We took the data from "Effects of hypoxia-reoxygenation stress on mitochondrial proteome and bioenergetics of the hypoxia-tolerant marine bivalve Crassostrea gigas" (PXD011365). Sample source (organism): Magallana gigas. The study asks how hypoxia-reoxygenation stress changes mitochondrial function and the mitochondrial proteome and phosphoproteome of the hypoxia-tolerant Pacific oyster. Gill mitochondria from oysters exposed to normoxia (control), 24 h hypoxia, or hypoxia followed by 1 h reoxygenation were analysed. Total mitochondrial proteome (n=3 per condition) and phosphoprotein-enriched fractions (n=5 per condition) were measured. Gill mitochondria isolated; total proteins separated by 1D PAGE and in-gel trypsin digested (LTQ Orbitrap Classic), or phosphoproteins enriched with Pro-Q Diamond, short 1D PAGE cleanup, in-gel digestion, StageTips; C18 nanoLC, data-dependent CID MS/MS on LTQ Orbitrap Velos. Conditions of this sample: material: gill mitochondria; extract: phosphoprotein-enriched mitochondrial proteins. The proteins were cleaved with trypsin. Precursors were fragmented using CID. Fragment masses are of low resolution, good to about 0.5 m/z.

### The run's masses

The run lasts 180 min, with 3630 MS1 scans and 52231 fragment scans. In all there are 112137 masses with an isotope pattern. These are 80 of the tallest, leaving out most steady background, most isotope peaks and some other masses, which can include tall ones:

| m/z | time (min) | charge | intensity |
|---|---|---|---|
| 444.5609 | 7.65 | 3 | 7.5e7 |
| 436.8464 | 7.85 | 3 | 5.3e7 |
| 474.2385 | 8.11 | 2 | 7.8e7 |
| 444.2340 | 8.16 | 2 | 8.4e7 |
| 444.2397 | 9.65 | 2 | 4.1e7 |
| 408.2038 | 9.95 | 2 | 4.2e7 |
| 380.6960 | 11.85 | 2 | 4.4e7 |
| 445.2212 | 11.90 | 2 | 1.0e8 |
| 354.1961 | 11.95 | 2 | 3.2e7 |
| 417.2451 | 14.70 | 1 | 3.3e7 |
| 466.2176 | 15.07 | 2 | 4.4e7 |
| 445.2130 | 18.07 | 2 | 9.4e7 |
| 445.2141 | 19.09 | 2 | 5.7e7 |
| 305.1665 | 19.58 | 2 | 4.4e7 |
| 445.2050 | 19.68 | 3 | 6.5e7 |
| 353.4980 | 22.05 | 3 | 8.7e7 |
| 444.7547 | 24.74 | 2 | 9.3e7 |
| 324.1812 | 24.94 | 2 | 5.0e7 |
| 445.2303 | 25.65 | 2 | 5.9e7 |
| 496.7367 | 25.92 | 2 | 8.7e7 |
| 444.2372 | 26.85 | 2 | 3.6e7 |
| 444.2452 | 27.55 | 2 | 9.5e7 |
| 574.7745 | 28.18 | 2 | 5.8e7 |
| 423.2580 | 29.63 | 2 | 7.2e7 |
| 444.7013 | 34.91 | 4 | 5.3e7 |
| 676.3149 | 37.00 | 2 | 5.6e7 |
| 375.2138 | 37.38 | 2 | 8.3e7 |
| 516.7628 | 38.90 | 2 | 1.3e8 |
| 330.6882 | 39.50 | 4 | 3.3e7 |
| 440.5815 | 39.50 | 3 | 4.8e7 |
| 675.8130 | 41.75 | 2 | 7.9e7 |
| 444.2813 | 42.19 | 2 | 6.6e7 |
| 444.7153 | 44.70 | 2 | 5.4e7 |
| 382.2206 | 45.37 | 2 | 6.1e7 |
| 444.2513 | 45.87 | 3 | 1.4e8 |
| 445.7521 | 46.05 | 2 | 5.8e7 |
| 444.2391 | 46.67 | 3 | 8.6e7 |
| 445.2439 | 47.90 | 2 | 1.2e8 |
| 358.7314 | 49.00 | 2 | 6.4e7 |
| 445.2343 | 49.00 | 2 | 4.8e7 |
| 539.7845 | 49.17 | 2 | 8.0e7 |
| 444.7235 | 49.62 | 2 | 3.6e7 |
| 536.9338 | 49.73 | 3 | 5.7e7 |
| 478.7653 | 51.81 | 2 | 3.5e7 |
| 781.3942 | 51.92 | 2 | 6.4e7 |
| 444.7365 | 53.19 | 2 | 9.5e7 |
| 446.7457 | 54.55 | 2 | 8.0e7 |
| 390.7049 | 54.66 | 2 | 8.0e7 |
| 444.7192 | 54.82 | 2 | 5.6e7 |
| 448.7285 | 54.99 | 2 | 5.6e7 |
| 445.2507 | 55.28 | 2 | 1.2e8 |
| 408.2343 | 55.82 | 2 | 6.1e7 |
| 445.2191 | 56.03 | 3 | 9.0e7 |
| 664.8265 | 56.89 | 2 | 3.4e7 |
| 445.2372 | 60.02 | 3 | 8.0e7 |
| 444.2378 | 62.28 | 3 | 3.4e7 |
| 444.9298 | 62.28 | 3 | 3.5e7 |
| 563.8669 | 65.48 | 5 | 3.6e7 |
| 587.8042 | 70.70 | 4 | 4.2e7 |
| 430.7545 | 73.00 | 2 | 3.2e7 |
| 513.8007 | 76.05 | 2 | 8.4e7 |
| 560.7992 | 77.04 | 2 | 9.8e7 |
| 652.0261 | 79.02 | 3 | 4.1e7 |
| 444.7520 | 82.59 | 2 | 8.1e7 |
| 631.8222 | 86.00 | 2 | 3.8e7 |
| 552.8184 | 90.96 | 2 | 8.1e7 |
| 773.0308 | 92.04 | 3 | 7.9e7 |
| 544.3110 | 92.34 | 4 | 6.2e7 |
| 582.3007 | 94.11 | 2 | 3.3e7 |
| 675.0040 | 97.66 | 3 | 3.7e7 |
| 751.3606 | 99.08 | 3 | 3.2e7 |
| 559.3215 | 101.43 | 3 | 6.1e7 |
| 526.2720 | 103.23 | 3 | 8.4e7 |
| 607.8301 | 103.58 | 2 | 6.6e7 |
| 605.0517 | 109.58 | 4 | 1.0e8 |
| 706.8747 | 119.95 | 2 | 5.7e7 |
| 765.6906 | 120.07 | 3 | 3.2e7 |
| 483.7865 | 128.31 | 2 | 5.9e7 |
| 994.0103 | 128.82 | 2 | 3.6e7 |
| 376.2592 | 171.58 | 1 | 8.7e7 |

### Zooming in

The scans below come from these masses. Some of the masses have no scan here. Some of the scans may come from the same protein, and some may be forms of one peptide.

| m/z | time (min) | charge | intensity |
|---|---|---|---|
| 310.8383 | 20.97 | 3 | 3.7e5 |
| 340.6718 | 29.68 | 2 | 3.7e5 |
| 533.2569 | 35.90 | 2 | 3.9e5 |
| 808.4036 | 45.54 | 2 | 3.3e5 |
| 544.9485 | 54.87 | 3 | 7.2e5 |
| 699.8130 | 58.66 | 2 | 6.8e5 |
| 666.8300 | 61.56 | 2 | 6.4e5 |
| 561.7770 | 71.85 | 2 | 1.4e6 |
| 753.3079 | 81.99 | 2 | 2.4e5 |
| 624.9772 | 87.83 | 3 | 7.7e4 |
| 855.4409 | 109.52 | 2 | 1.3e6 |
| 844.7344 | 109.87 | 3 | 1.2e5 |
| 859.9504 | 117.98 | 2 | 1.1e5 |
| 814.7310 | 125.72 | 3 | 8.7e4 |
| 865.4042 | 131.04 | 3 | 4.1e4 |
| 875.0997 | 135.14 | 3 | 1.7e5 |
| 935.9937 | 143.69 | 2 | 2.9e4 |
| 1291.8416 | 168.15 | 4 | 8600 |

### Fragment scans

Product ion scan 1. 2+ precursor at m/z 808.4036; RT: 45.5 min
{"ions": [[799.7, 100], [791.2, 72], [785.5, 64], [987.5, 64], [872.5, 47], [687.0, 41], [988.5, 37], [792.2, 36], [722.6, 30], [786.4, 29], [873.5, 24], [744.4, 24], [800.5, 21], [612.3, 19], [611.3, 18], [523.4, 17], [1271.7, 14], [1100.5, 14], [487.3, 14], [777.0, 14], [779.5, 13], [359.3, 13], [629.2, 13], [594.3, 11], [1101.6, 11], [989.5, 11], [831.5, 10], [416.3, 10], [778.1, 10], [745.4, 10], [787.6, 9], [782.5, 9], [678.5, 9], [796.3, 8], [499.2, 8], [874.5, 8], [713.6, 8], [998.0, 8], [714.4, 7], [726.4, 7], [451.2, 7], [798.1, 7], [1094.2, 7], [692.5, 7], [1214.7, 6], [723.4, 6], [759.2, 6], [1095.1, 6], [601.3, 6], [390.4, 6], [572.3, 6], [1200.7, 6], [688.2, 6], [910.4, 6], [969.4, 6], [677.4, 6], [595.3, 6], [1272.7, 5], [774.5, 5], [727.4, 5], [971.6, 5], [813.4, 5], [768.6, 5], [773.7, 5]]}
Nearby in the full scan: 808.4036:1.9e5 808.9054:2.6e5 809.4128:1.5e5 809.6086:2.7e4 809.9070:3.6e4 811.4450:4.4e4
Rank 1: unidentified

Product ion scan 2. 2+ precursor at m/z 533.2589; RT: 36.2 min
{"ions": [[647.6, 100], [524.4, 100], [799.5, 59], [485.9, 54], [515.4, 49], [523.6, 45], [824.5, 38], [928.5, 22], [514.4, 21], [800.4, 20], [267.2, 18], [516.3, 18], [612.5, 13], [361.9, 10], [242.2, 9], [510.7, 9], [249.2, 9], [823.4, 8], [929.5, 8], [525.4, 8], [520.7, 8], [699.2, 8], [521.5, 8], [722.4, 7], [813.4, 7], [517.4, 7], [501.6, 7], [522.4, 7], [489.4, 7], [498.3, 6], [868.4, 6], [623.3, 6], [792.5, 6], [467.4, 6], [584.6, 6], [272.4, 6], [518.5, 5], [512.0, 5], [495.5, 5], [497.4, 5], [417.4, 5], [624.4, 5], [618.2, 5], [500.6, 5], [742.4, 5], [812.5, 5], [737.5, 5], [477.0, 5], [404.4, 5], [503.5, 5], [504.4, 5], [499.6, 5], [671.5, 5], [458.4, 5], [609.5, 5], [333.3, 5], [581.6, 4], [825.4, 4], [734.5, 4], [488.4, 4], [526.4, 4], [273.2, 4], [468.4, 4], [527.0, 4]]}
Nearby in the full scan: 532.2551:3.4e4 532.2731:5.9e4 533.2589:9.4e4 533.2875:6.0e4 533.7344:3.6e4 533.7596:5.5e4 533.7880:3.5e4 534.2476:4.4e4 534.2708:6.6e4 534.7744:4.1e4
Rank 1: HEGASVFYR
Match confidence: fairly confident
Source protein: Calcium-binding mitochondrial carrier protein SCaMC-2 (CGI_10017741, K1QR48, Magallana gigas)
Identified fragments: [(249.2, "b2-H2O"), (267.2, "b2"), (524.4, "parent-H2O++"), (671.5, "y5"), (742.4, "y6"), (799.5, "y7"), (800.4, "y7 isotope"), (928.5, "y8"), (929.5, "y8 isotope")]

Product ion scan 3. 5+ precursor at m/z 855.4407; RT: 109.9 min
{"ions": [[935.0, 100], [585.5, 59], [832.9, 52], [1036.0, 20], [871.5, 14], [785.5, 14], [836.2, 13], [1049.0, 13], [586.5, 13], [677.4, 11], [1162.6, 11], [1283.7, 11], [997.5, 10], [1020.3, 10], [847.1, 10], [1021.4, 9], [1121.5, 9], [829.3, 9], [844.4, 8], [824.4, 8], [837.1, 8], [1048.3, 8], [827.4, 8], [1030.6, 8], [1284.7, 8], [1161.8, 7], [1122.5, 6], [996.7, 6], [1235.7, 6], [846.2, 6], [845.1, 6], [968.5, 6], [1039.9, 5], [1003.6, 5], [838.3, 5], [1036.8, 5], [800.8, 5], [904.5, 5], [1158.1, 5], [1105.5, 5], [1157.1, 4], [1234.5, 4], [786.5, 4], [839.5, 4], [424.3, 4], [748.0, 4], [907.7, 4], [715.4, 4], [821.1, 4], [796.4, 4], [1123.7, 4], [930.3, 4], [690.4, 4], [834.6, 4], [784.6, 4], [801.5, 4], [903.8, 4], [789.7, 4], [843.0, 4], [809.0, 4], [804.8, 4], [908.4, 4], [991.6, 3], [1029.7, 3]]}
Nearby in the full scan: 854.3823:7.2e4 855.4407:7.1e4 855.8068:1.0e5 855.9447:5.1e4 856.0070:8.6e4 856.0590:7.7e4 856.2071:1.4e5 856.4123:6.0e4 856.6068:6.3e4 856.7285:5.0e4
Rank 1: unassigned

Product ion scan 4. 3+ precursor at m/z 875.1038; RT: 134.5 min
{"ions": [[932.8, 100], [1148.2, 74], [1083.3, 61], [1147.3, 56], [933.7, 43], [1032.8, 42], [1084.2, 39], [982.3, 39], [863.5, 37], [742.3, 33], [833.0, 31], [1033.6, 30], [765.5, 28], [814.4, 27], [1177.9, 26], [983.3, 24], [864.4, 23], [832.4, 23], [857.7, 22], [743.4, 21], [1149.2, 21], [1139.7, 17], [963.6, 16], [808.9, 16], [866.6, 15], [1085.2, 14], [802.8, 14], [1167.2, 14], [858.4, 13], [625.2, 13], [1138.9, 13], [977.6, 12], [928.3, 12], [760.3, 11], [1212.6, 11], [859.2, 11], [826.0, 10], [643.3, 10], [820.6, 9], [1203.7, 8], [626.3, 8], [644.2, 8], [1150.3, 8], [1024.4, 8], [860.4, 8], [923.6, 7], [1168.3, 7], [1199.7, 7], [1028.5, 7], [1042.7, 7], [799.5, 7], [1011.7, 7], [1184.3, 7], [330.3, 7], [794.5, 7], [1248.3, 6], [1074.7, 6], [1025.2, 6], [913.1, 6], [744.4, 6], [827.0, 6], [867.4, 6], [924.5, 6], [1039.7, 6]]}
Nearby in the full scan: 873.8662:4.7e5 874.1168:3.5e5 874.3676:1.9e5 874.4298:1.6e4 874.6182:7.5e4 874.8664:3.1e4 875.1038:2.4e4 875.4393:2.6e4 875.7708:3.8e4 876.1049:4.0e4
Rank 1: (ac)-SAEETTVISQEEEEKLKELFNK
Match confidence: fairly confident
Source protein: Calcium-binding mitochondrial carrier protein SCaMC-2 (CGI_10017741, K1QR48, Magallana gigas)
Identified fragments: [(330.3, "b3"), (643.3, "b6-H2O"), (742.3, "b7-H2O"), (760.3, "b7"), (765.5, "y19+++"), (802.8, "b14++"), (832.4, "y13++ or y21+++"), (932.8, "y15++"), (982.3, "y16++"), (1032.8, "y17++"), (1083.3, "y18++"), (1147.3, "y19++")]

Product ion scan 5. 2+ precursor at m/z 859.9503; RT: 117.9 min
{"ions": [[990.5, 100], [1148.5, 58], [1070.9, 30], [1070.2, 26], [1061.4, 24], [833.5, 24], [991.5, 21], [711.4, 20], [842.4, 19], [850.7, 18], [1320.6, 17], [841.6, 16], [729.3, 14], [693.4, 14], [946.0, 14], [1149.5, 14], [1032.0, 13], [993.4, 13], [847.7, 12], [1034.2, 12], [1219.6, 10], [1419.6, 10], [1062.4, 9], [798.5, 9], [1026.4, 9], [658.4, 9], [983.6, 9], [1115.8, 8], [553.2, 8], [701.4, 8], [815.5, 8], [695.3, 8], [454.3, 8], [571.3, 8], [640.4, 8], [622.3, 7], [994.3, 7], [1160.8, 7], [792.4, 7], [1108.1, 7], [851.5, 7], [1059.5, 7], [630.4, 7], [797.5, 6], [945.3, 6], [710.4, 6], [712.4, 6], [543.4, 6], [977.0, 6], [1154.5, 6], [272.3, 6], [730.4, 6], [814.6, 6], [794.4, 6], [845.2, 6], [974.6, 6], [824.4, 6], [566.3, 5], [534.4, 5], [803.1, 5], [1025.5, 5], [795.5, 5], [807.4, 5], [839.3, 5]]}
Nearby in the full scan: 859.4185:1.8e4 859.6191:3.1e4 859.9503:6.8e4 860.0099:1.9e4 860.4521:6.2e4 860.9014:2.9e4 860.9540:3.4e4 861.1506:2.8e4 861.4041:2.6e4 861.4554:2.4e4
Rank 1: WIVTASAPVVEYMPR
Match confidence: confident
Source protein: GPR158/179 extracellular domain-containing protein (CGI_10027607, K1QLY8, Magallana gigas)
Identified fragments: [(543.4, "a5"), (553.2, "b5-H2O"), (566.3, "y4"), (571.3, "b5"), (630.4, "a6"), (640.4, "b6-H2O"), (658.4, "b6"), (695.3, "y5"), (710.4, "y13++"), (711.4, "b7-H2O"), (712.4, "b7-H2O isotope"), (729.3, "b7"), (730.4, "b7 isotope"), (794.4, "y6"), (850.7, "parent-H2O++"), (990.5, "y8"), (991.5, "y8 isotope"), (1061.4, "y9"), (1062.4, "y9 isotope"), (1148.5, "y10"), (1149.5, "y10 isotope"), (1219.6, "y11"), (1320.6, "y12"), (1419.6, "y13")]

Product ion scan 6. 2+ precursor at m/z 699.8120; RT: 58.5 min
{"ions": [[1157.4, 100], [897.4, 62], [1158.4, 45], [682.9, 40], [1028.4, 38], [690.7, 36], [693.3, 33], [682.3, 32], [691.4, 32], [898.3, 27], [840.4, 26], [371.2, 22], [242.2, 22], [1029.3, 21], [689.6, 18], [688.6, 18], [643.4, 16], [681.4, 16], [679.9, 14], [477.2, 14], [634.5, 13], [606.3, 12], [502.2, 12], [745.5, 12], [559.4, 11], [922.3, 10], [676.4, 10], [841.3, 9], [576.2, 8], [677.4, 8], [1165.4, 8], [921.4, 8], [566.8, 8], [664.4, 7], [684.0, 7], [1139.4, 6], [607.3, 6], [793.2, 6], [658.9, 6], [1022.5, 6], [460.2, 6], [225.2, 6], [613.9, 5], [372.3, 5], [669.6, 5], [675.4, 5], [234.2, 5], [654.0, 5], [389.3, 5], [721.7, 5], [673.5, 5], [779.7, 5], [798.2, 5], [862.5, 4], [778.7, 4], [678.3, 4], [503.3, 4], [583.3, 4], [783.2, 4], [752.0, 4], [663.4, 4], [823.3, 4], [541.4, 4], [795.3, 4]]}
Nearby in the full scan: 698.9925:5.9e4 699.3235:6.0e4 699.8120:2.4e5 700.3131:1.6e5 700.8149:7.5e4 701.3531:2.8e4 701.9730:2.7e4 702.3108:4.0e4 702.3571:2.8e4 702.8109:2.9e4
Rank 1: LQEMGFSENESK
Match confidence: confident
Source protein: Septin (CGI_10022558, K1QND2, Magallana gigas)
Identified fragments: [(225.2, "b2-NH3"), (234.2, "y2"), (242.2, "b2"), (371.2, "b3"), (372.3, "b3 isotope"), (460.2, "y4-NH3"), (477.2, "y4"), (502.2, "b4"), (503.3, "b4 isotope"), (559.4, "b5"), (606.3, "y5"), (607.3, "y5 isotope"), (634.5, "y11-H2O++"), (643.4, "y11++"), (675.4, "y6-H2O"), (690.7, "parent-H2O++"), (693.3, "y6"), (793.2, "b7"), (823.3, "y7-NH3"), (840.4, "y7"), (841.3, "y7 isotope"), (897.4, "y8"), (898.3, "y8 isotope"), (922.3, "b8"), (1028.4, "y9"), (1029.3, "y9 isotope"), (1139.4, "y10-H2O"), (1157.4, "y10"), (1158.4, "y10 isotope"), (1165.4, "b10")]

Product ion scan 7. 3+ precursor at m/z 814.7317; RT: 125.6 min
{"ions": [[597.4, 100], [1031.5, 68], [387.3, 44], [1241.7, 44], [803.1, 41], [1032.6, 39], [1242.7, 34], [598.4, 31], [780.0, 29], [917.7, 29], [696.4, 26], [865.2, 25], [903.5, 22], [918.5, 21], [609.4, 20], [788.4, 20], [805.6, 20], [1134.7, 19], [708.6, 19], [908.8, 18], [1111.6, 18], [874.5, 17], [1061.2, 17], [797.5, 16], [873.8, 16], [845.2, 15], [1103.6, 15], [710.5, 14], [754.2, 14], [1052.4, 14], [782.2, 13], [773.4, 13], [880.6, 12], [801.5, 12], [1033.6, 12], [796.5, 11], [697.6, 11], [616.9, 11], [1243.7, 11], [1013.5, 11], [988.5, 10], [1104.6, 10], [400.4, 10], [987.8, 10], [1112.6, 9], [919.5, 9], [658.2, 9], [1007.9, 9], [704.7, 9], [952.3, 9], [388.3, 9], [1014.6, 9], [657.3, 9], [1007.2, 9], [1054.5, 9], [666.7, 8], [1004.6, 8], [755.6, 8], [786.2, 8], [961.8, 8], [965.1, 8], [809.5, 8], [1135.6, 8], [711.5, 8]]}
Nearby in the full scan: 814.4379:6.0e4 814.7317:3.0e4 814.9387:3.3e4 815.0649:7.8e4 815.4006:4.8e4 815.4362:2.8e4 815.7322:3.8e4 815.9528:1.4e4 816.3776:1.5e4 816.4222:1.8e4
Rank 1: FLHDPTATEGYVGC(pam)ALSSTVFR
Match confidence: leaning
Source protein: Methanethiol oxidase (CGI_10018510, K1QI40, Magallana gigas), if the peptide is right
Identified fragments: [(609.4, "y5"), (616.9, "b11++"), (666.7, "b12++"), (696.4, "y6"), (697.6, "y6 isotope"), (782.2, "b14++"), (809.5, "y7"), (880.6, "y8"), (1054.5, "y9"), (1061.2, "b20++"), (1111.6, "y10"), (1112.6, "y10 isotope"), (1134.7, "b21++")]

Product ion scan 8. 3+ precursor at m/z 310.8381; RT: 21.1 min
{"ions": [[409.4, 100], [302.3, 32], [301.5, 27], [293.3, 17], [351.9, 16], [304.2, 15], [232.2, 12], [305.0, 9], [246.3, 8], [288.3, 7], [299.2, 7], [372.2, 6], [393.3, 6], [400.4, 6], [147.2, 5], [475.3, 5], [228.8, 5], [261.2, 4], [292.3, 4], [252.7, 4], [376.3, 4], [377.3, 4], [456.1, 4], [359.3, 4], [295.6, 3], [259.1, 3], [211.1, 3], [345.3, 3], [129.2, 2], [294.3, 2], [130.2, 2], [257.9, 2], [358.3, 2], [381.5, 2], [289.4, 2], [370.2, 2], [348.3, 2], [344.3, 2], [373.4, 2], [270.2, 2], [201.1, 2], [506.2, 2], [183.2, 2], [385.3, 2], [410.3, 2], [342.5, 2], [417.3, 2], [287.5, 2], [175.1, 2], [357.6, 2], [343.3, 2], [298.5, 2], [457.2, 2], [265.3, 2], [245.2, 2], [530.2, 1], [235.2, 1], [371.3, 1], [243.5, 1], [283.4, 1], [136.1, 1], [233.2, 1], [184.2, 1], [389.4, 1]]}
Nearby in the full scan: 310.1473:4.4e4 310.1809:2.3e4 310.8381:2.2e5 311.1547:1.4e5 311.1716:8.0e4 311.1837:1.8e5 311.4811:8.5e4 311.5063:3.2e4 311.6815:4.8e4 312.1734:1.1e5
Rank 1: LDINKDGR
Match confidence: confident
Source protein: Calcium-binding mitochondrial carrier protein SCaMC-2 (CGI_10017741, K1QR48, Magallana gigas)
Identified fragments: [(232.2, "y2"), (351.9, "y6++"), (409.4, "y7++"), (456.1, "b4"), (475.3, "y4")]

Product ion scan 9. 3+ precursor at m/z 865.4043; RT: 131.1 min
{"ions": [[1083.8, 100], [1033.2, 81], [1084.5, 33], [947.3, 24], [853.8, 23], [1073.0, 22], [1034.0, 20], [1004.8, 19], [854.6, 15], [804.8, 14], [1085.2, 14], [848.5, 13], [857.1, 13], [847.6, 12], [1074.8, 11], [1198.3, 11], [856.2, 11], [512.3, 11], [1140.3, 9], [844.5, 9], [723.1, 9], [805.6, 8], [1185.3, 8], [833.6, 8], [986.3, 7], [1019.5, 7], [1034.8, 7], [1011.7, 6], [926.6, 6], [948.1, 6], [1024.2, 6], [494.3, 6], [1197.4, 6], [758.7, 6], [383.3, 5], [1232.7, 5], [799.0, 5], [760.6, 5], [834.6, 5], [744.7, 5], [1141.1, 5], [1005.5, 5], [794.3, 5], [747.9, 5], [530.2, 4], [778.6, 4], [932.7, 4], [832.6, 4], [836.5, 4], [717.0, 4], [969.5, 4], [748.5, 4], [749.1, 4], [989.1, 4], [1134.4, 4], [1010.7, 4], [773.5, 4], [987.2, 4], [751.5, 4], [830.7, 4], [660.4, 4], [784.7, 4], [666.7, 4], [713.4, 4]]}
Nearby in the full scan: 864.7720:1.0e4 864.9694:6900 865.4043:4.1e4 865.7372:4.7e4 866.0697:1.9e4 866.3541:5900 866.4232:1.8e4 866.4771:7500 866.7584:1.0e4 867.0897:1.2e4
Rank 1: EADITGDGQVNYDHFVNILC(cam)SAR
Match confidence: confident
Source protein: Sulfhydryl light chain (A0A8W8I9X7, Magallana gigas)
Identified fragments: [(512.3, "b5-H2O"), (530.2, "b5"), (723.1, "y19+++"), (747.9, "y12++"), (804.8, "y13++"), (833.6, "y7"), (834.6, "y7 isotope"), (947.3, "y16++"), (969.5, "b10-NH3"), (1004.8, "y17++"), (1033.2, "y18++"), (1074.8, "y19-H2O++"), (1083.8, "y19++"), (1140.3, "y20++")]

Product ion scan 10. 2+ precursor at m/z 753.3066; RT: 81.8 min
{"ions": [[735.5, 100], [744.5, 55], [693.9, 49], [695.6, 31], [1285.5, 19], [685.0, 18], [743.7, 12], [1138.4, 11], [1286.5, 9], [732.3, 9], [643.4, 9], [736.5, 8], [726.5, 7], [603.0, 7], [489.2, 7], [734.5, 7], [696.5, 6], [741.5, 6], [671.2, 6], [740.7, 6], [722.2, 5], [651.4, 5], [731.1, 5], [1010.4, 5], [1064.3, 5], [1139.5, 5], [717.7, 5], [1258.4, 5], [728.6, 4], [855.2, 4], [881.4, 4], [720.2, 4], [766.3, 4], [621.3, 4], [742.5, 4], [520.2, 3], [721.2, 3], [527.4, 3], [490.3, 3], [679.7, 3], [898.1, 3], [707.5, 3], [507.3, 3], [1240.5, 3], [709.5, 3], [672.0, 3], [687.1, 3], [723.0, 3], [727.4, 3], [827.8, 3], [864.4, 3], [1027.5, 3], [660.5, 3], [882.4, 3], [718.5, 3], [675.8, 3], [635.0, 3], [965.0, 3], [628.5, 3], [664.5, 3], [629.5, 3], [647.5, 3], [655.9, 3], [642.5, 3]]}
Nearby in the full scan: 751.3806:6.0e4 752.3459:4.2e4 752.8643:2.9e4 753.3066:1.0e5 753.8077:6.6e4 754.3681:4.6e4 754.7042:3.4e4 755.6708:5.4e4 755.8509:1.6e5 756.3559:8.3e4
Rank 1: KFDEMDDEQFTT
Match confidence: confident
Source protein: Estrogen sulfotransferase (CGI_10010727, K1PIV5, Magallana gigas)
Identified fragments: [(520.2, "b4"), (643.4, "b10++"), (651.4, "b5"), (685.0, "b11-H2O++"), (693.9, "b11++"), (744.5, "parent-H2O++"), (766.3, "b6"), (864.4, "b7-NH3"), (881.4, "b7"), (882.4, "b7 isotope"), (1010.4, "b8"), (1138.4, "b9"), (1139.5, "b9 isotope"), (1285.5, "b10"), (1286.5, "b10 isotope")]

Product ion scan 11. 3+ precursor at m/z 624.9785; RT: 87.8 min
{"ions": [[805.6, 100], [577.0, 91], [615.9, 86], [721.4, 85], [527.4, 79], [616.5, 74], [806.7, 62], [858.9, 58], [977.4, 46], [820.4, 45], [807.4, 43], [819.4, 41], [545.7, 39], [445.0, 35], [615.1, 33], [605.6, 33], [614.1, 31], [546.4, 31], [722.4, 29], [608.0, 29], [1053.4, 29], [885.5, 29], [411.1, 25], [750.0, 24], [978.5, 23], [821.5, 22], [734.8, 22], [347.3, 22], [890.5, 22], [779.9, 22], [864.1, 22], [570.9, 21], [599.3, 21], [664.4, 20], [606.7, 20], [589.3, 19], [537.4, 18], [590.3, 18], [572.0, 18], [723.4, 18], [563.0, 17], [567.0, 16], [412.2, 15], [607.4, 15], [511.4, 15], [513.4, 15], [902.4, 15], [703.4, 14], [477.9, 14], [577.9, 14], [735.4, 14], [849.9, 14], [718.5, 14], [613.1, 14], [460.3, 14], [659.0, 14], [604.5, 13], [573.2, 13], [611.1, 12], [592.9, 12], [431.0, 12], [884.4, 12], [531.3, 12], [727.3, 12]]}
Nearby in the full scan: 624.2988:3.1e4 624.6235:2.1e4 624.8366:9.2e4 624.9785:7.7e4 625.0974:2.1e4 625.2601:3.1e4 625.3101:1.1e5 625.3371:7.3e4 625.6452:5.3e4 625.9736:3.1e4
Rank 1: VMN(deam)GHVPFAVVGSSDEVK
Match confidence: leaning
Source protein: Septin (CGI_10022558, K1QND2, Magallana gigas), if the peptide is right
Identified fragments: [(460.3, "y9++"), (477.9, "b9++"), (527.4, "b10++"), (577.0, "b11++"), (605.6, "b12++"), (664.4, "y6"), (721.4, "y7"), (722.4, "y7 isotope"), (750.0, "b15++"), (820.4, "y8"), (821.5, "y8 isotope"), (864.1, "b17++"), (1053.4, "b10")]

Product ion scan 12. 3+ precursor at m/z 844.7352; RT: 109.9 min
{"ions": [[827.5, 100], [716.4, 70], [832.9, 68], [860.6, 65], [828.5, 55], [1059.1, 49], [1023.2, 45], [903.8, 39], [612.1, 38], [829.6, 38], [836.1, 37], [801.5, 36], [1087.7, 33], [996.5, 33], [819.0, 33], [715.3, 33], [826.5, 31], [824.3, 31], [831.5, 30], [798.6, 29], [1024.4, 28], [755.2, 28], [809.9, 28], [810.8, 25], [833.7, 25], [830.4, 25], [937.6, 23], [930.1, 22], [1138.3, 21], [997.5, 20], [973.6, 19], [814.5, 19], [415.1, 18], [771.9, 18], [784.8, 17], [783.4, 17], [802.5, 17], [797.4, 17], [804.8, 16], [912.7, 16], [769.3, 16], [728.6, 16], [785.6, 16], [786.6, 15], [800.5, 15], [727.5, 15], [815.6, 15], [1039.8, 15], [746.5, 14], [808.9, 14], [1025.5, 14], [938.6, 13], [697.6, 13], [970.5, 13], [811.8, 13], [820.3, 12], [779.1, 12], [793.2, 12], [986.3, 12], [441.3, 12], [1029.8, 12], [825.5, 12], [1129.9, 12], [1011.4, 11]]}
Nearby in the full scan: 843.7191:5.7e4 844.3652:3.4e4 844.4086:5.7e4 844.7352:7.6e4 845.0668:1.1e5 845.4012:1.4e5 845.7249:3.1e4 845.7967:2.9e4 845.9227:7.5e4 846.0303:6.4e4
Rank 1: no reliable match

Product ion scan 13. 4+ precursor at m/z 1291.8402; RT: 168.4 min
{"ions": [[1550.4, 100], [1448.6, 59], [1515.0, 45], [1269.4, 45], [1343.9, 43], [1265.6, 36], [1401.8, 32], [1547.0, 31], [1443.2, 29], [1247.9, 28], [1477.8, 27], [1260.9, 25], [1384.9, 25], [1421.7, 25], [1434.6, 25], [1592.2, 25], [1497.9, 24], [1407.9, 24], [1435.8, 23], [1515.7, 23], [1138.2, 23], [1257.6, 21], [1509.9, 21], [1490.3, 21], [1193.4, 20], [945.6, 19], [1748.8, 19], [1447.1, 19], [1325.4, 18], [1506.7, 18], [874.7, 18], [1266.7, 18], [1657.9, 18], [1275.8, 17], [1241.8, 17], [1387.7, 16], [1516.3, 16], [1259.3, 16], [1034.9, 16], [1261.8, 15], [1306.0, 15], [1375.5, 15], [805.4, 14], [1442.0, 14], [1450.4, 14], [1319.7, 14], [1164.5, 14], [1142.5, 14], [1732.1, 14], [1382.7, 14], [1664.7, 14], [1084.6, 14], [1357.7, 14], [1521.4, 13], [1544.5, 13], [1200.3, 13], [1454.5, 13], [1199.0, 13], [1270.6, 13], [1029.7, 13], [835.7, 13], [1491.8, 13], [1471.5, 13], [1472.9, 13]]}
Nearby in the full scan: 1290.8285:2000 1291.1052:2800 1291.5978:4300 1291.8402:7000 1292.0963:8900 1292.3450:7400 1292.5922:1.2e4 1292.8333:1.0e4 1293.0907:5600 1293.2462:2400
Rank 1: none found

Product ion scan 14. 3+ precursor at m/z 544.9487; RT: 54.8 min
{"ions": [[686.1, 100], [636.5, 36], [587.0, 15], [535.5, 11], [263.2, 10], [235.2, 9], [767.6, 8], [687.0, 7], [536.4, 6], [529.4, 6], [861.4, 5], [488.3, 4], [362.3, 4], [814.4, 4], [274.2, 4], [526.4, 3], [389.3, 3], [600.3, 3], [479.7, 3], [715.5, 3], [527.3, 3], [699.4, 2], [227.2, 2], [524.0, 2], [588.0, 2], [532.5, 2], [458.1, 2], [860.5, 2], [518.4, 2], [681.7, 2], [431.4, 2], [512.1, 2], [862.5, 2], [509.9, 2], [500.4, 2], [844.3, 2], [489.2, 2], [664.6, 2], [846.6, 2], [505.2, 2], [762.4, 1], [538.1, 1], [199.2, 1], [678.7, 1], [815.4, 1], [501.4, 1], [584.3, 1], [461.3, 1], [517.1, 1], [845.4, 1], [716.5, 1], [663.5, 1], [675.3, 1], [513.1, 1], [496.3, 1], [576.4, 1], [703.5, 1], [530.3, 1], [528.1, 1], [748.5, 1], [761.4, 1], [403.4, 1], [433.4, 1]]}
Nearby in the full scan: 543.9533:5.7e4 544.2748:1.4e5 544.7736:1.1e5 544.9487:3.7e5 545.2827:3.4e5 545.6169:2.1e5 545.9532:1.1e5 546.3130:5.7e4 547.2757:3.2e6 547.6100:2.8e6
Rank 1: VYVVDVGTNEREPR
Match confidence: confident
Source protein: Methanethiol oxidase (CGI_10018510, K1QI40, Magallana gigas)
Identified fragments: [(235.2, "a2"), (263.2, "b2"), (362.3, "b3"), (479.7, "y8++"), (529.4, "y9++"), (587.0, "y10++"), (636.5, "y11++"), (686.1, "y12++"), (767.6, "y13++")]

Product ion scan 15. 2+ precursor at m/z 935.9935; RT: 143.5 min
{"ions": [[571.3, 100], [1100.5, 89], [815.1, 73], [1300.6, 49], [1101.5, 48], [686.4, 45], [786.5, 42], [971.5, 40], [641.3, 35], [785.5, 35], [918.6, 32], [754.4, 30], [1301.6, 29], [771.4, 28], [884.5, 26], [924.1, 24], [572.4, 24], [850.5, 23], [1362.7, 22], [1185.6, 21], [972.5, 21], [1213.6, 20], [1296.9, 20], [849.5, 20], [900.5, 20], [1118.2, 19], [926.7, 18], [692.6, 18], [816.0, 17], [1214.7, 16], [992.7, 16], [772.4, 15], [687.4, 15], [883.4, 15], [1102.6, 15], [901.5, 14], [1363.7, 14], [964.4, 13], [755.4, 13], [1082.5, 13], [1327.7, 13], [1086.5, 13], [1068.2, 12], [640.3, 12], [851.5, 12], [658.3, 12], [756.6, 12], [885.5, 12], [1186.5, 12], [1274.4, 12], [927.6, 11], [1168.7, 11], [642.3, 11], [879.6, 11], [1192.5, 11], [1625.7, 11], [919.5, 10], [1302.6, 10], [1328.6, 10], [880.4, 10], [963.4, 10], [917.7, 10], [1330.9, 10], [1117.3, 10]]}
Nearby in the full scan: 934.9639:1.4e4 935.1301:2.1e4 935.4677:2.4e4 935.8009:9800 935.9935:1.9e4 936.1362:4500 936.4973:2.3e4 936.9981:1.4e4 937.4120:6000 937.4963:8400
Rank 1: LEGPFNIESVVDPIDVK
Match confidence: confident
Source protein: Glypican-6 (A0A8W8ILY6, Magallana gigas)
Identified fragments: [(571.3, "y5"), (572.4, "y5 isotope"), (640.3, "b6-H2O"), (641.3, "b6-NH3"), (642.3, "b6-NH3 isotope"), (658.3, "b6"), (686.4, "y6"), (687.4, "y6 isotope"), (754.4, "b7-NH3"), (755.4, "b7-NH3 isotope"), (771.4, "b7"), (772.4, "b7 isotope"), (785.5, "y7"), (786.5, "y14++"), (815.1, "y15++"), (879.6, "y16++"), (883.4, "b8-NH3"), (884.5, "y8"), (885.5, "y8 isotope"), (900.5, "b8"), (901.5, "b8 isotope"), (971.5, "y9"), (972.5, "y9 isotope"), (1082.5, "y10-H2O"), (1086.5, "b10"), (1100.5, "y10"), (1101.5, "y10 isotope"), (1168.7, "b11-NH3"), (1185.6, "b11"), (1186.5, "b11 isotope"), (1213.6, "y11"), (1214.7, "y11 isotope"), (1300.6, "b12"), (1301.6, "b12 isotope"), (1327.7, "y12"), (1328.6, "y12 isotope"), (1625.7, "b15")]

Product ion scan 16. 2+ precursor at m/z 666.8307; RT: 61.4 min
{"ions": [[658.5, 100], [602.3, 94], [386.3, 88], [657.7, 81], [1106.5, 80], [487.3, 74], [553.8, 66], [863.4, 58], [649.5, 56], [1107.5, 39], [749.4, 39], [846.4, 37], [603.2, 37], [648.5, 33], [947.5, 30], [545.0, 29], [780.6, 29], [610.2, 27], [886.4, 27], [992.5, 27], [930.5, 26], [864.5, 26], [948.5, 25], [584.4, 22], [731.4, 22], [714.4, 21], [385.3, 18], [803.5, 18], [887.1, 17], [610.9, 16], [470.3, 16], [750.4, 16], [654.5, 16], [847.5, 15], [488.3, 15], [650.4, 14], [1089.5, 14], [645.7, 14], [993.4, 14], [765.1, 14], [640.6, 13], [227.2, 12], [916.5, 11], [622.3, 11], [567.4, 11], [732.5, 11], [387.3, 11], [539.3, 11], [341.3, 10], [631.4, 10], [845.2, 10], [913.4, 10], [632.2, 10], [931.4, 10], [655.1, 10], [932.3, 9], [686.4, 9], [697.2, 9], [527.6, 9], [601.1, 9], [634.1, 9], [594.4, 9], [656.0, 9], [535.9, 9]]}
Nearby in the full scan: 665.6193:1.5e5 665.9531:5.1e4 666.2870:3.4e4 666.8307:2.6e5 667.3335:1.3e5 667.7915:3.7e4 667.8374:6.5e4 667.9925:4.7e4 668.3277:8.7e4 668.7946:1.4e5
Rank 1: ILNENFDTPNR
Match confidence: confident
Source protein: Ig-like domain-containing protein (A0A8W8KSN4, Magallana gigas)
Identified fragments: [(227.2, "b2"), (341.3, "b3"), (386.3, "y3"), (387.3, "y3 isotope"), (470.3, "b4"), (487.3, "y4"), (488.3, "y4 isotope"), (553.8, "y9++"), (567.4, "b5-NH3"), (584.4, "b5"), (602.3, "y5"), (603.2, "y5 isotope"), (657.7, "parent-H2O++"), (714.4, "b6-NH3"), (731.4, "b6"), (732.5, "b6 isotope"), (749.4, "y6"), (750.4, "y6 isotope"), (846.4, "b7"), (847.5, "b7 isotope"), (863.4, "y7"), (864.5, "y7 isotope"), (930.5, "b8-NH3"), (931.4, "b8-NH3 isotope"), (947.5, "b8"), (992.5, "y8"), (993.4, "y8 isotope"), (1089.5, "y9-NH3"), (1106.5, "y9"), (1107.5, "y9 isotope")]

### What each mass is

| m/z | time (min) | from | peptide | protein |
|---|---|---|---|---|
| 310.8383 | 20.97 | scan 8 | LDINKDGR | Calcium-binding mitochondrial carrier protein SCaMC-2 (K1QR48) |
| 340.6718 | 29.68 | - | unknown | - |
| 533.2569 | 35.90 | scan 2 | HEGASVFYR | Calcium-binding mitochondrial carrier protein SCaMC-2 (K1QR48) |
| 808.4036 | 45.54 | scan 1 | unknown | - |
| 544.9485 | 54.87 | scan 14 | VYVVDVGTNEREPR | Methanethiol oxidase (K1QI40) |
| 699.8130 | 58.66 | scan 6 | LQEMGFSENESK | Septin (K1QND2) |
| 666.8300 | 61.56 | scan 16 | ILNENFDTPNR | Ig-like domain-containing protein (A0A8W8KSN4) |
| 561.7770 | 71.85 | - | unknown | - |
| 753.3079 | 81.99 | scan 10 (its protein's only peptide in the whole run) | KFDEMDDEQFTT | Estrogen sulfotransferase (K1PIV5) (rests on one peptide) |
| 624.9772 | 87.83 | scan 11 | VMN(deam)GHVPFAVVGSSDEVK (uncertain) | Septin (K1QND2), if the peptide is right |
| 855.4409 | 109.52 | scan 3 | unknown | - |
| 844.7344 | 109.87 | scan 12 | unknown | - |
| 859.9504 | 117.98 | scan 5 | WIVTASAPVVEYMPR | GPR158/179 extracellular domain-containing protein (K1QLY8) |
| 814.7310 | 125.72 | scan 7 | FLHDPTATEGYVGC(pam)ALSSTVFR (uncertain) | Methanethiol oxidase (K1QI40), if the peptide is right |
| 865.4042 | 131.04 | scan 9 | EADITGDGQVNYDHFVNILC(cam)SAR | Sulfhydryl light chain (A0A8W8I9X7) |
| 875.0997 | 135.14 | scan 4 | (ac)-SAEETTVISQEEEEKLKELFNK | Calcium-binding mitochondrial carrier protein SCaMC-2 (K1QR48) |
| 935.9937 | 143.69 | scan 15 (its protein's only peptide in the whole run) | LEGPFNIESVVDPIDVK | Glypican-6 (A0A8W8ILY6) (rests on one peptide) |
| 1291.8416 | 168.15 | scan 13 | unknown | - |

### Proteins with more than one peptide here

- Scans 2, 4 and 8: 3 peptides of Calcium-binding mitochondrial carrier protein SCaMC-2 (CGI_10017741, K1QR48, Magallana gigas). These scans cover residues 2-31 and 331-339 of its 464 residues.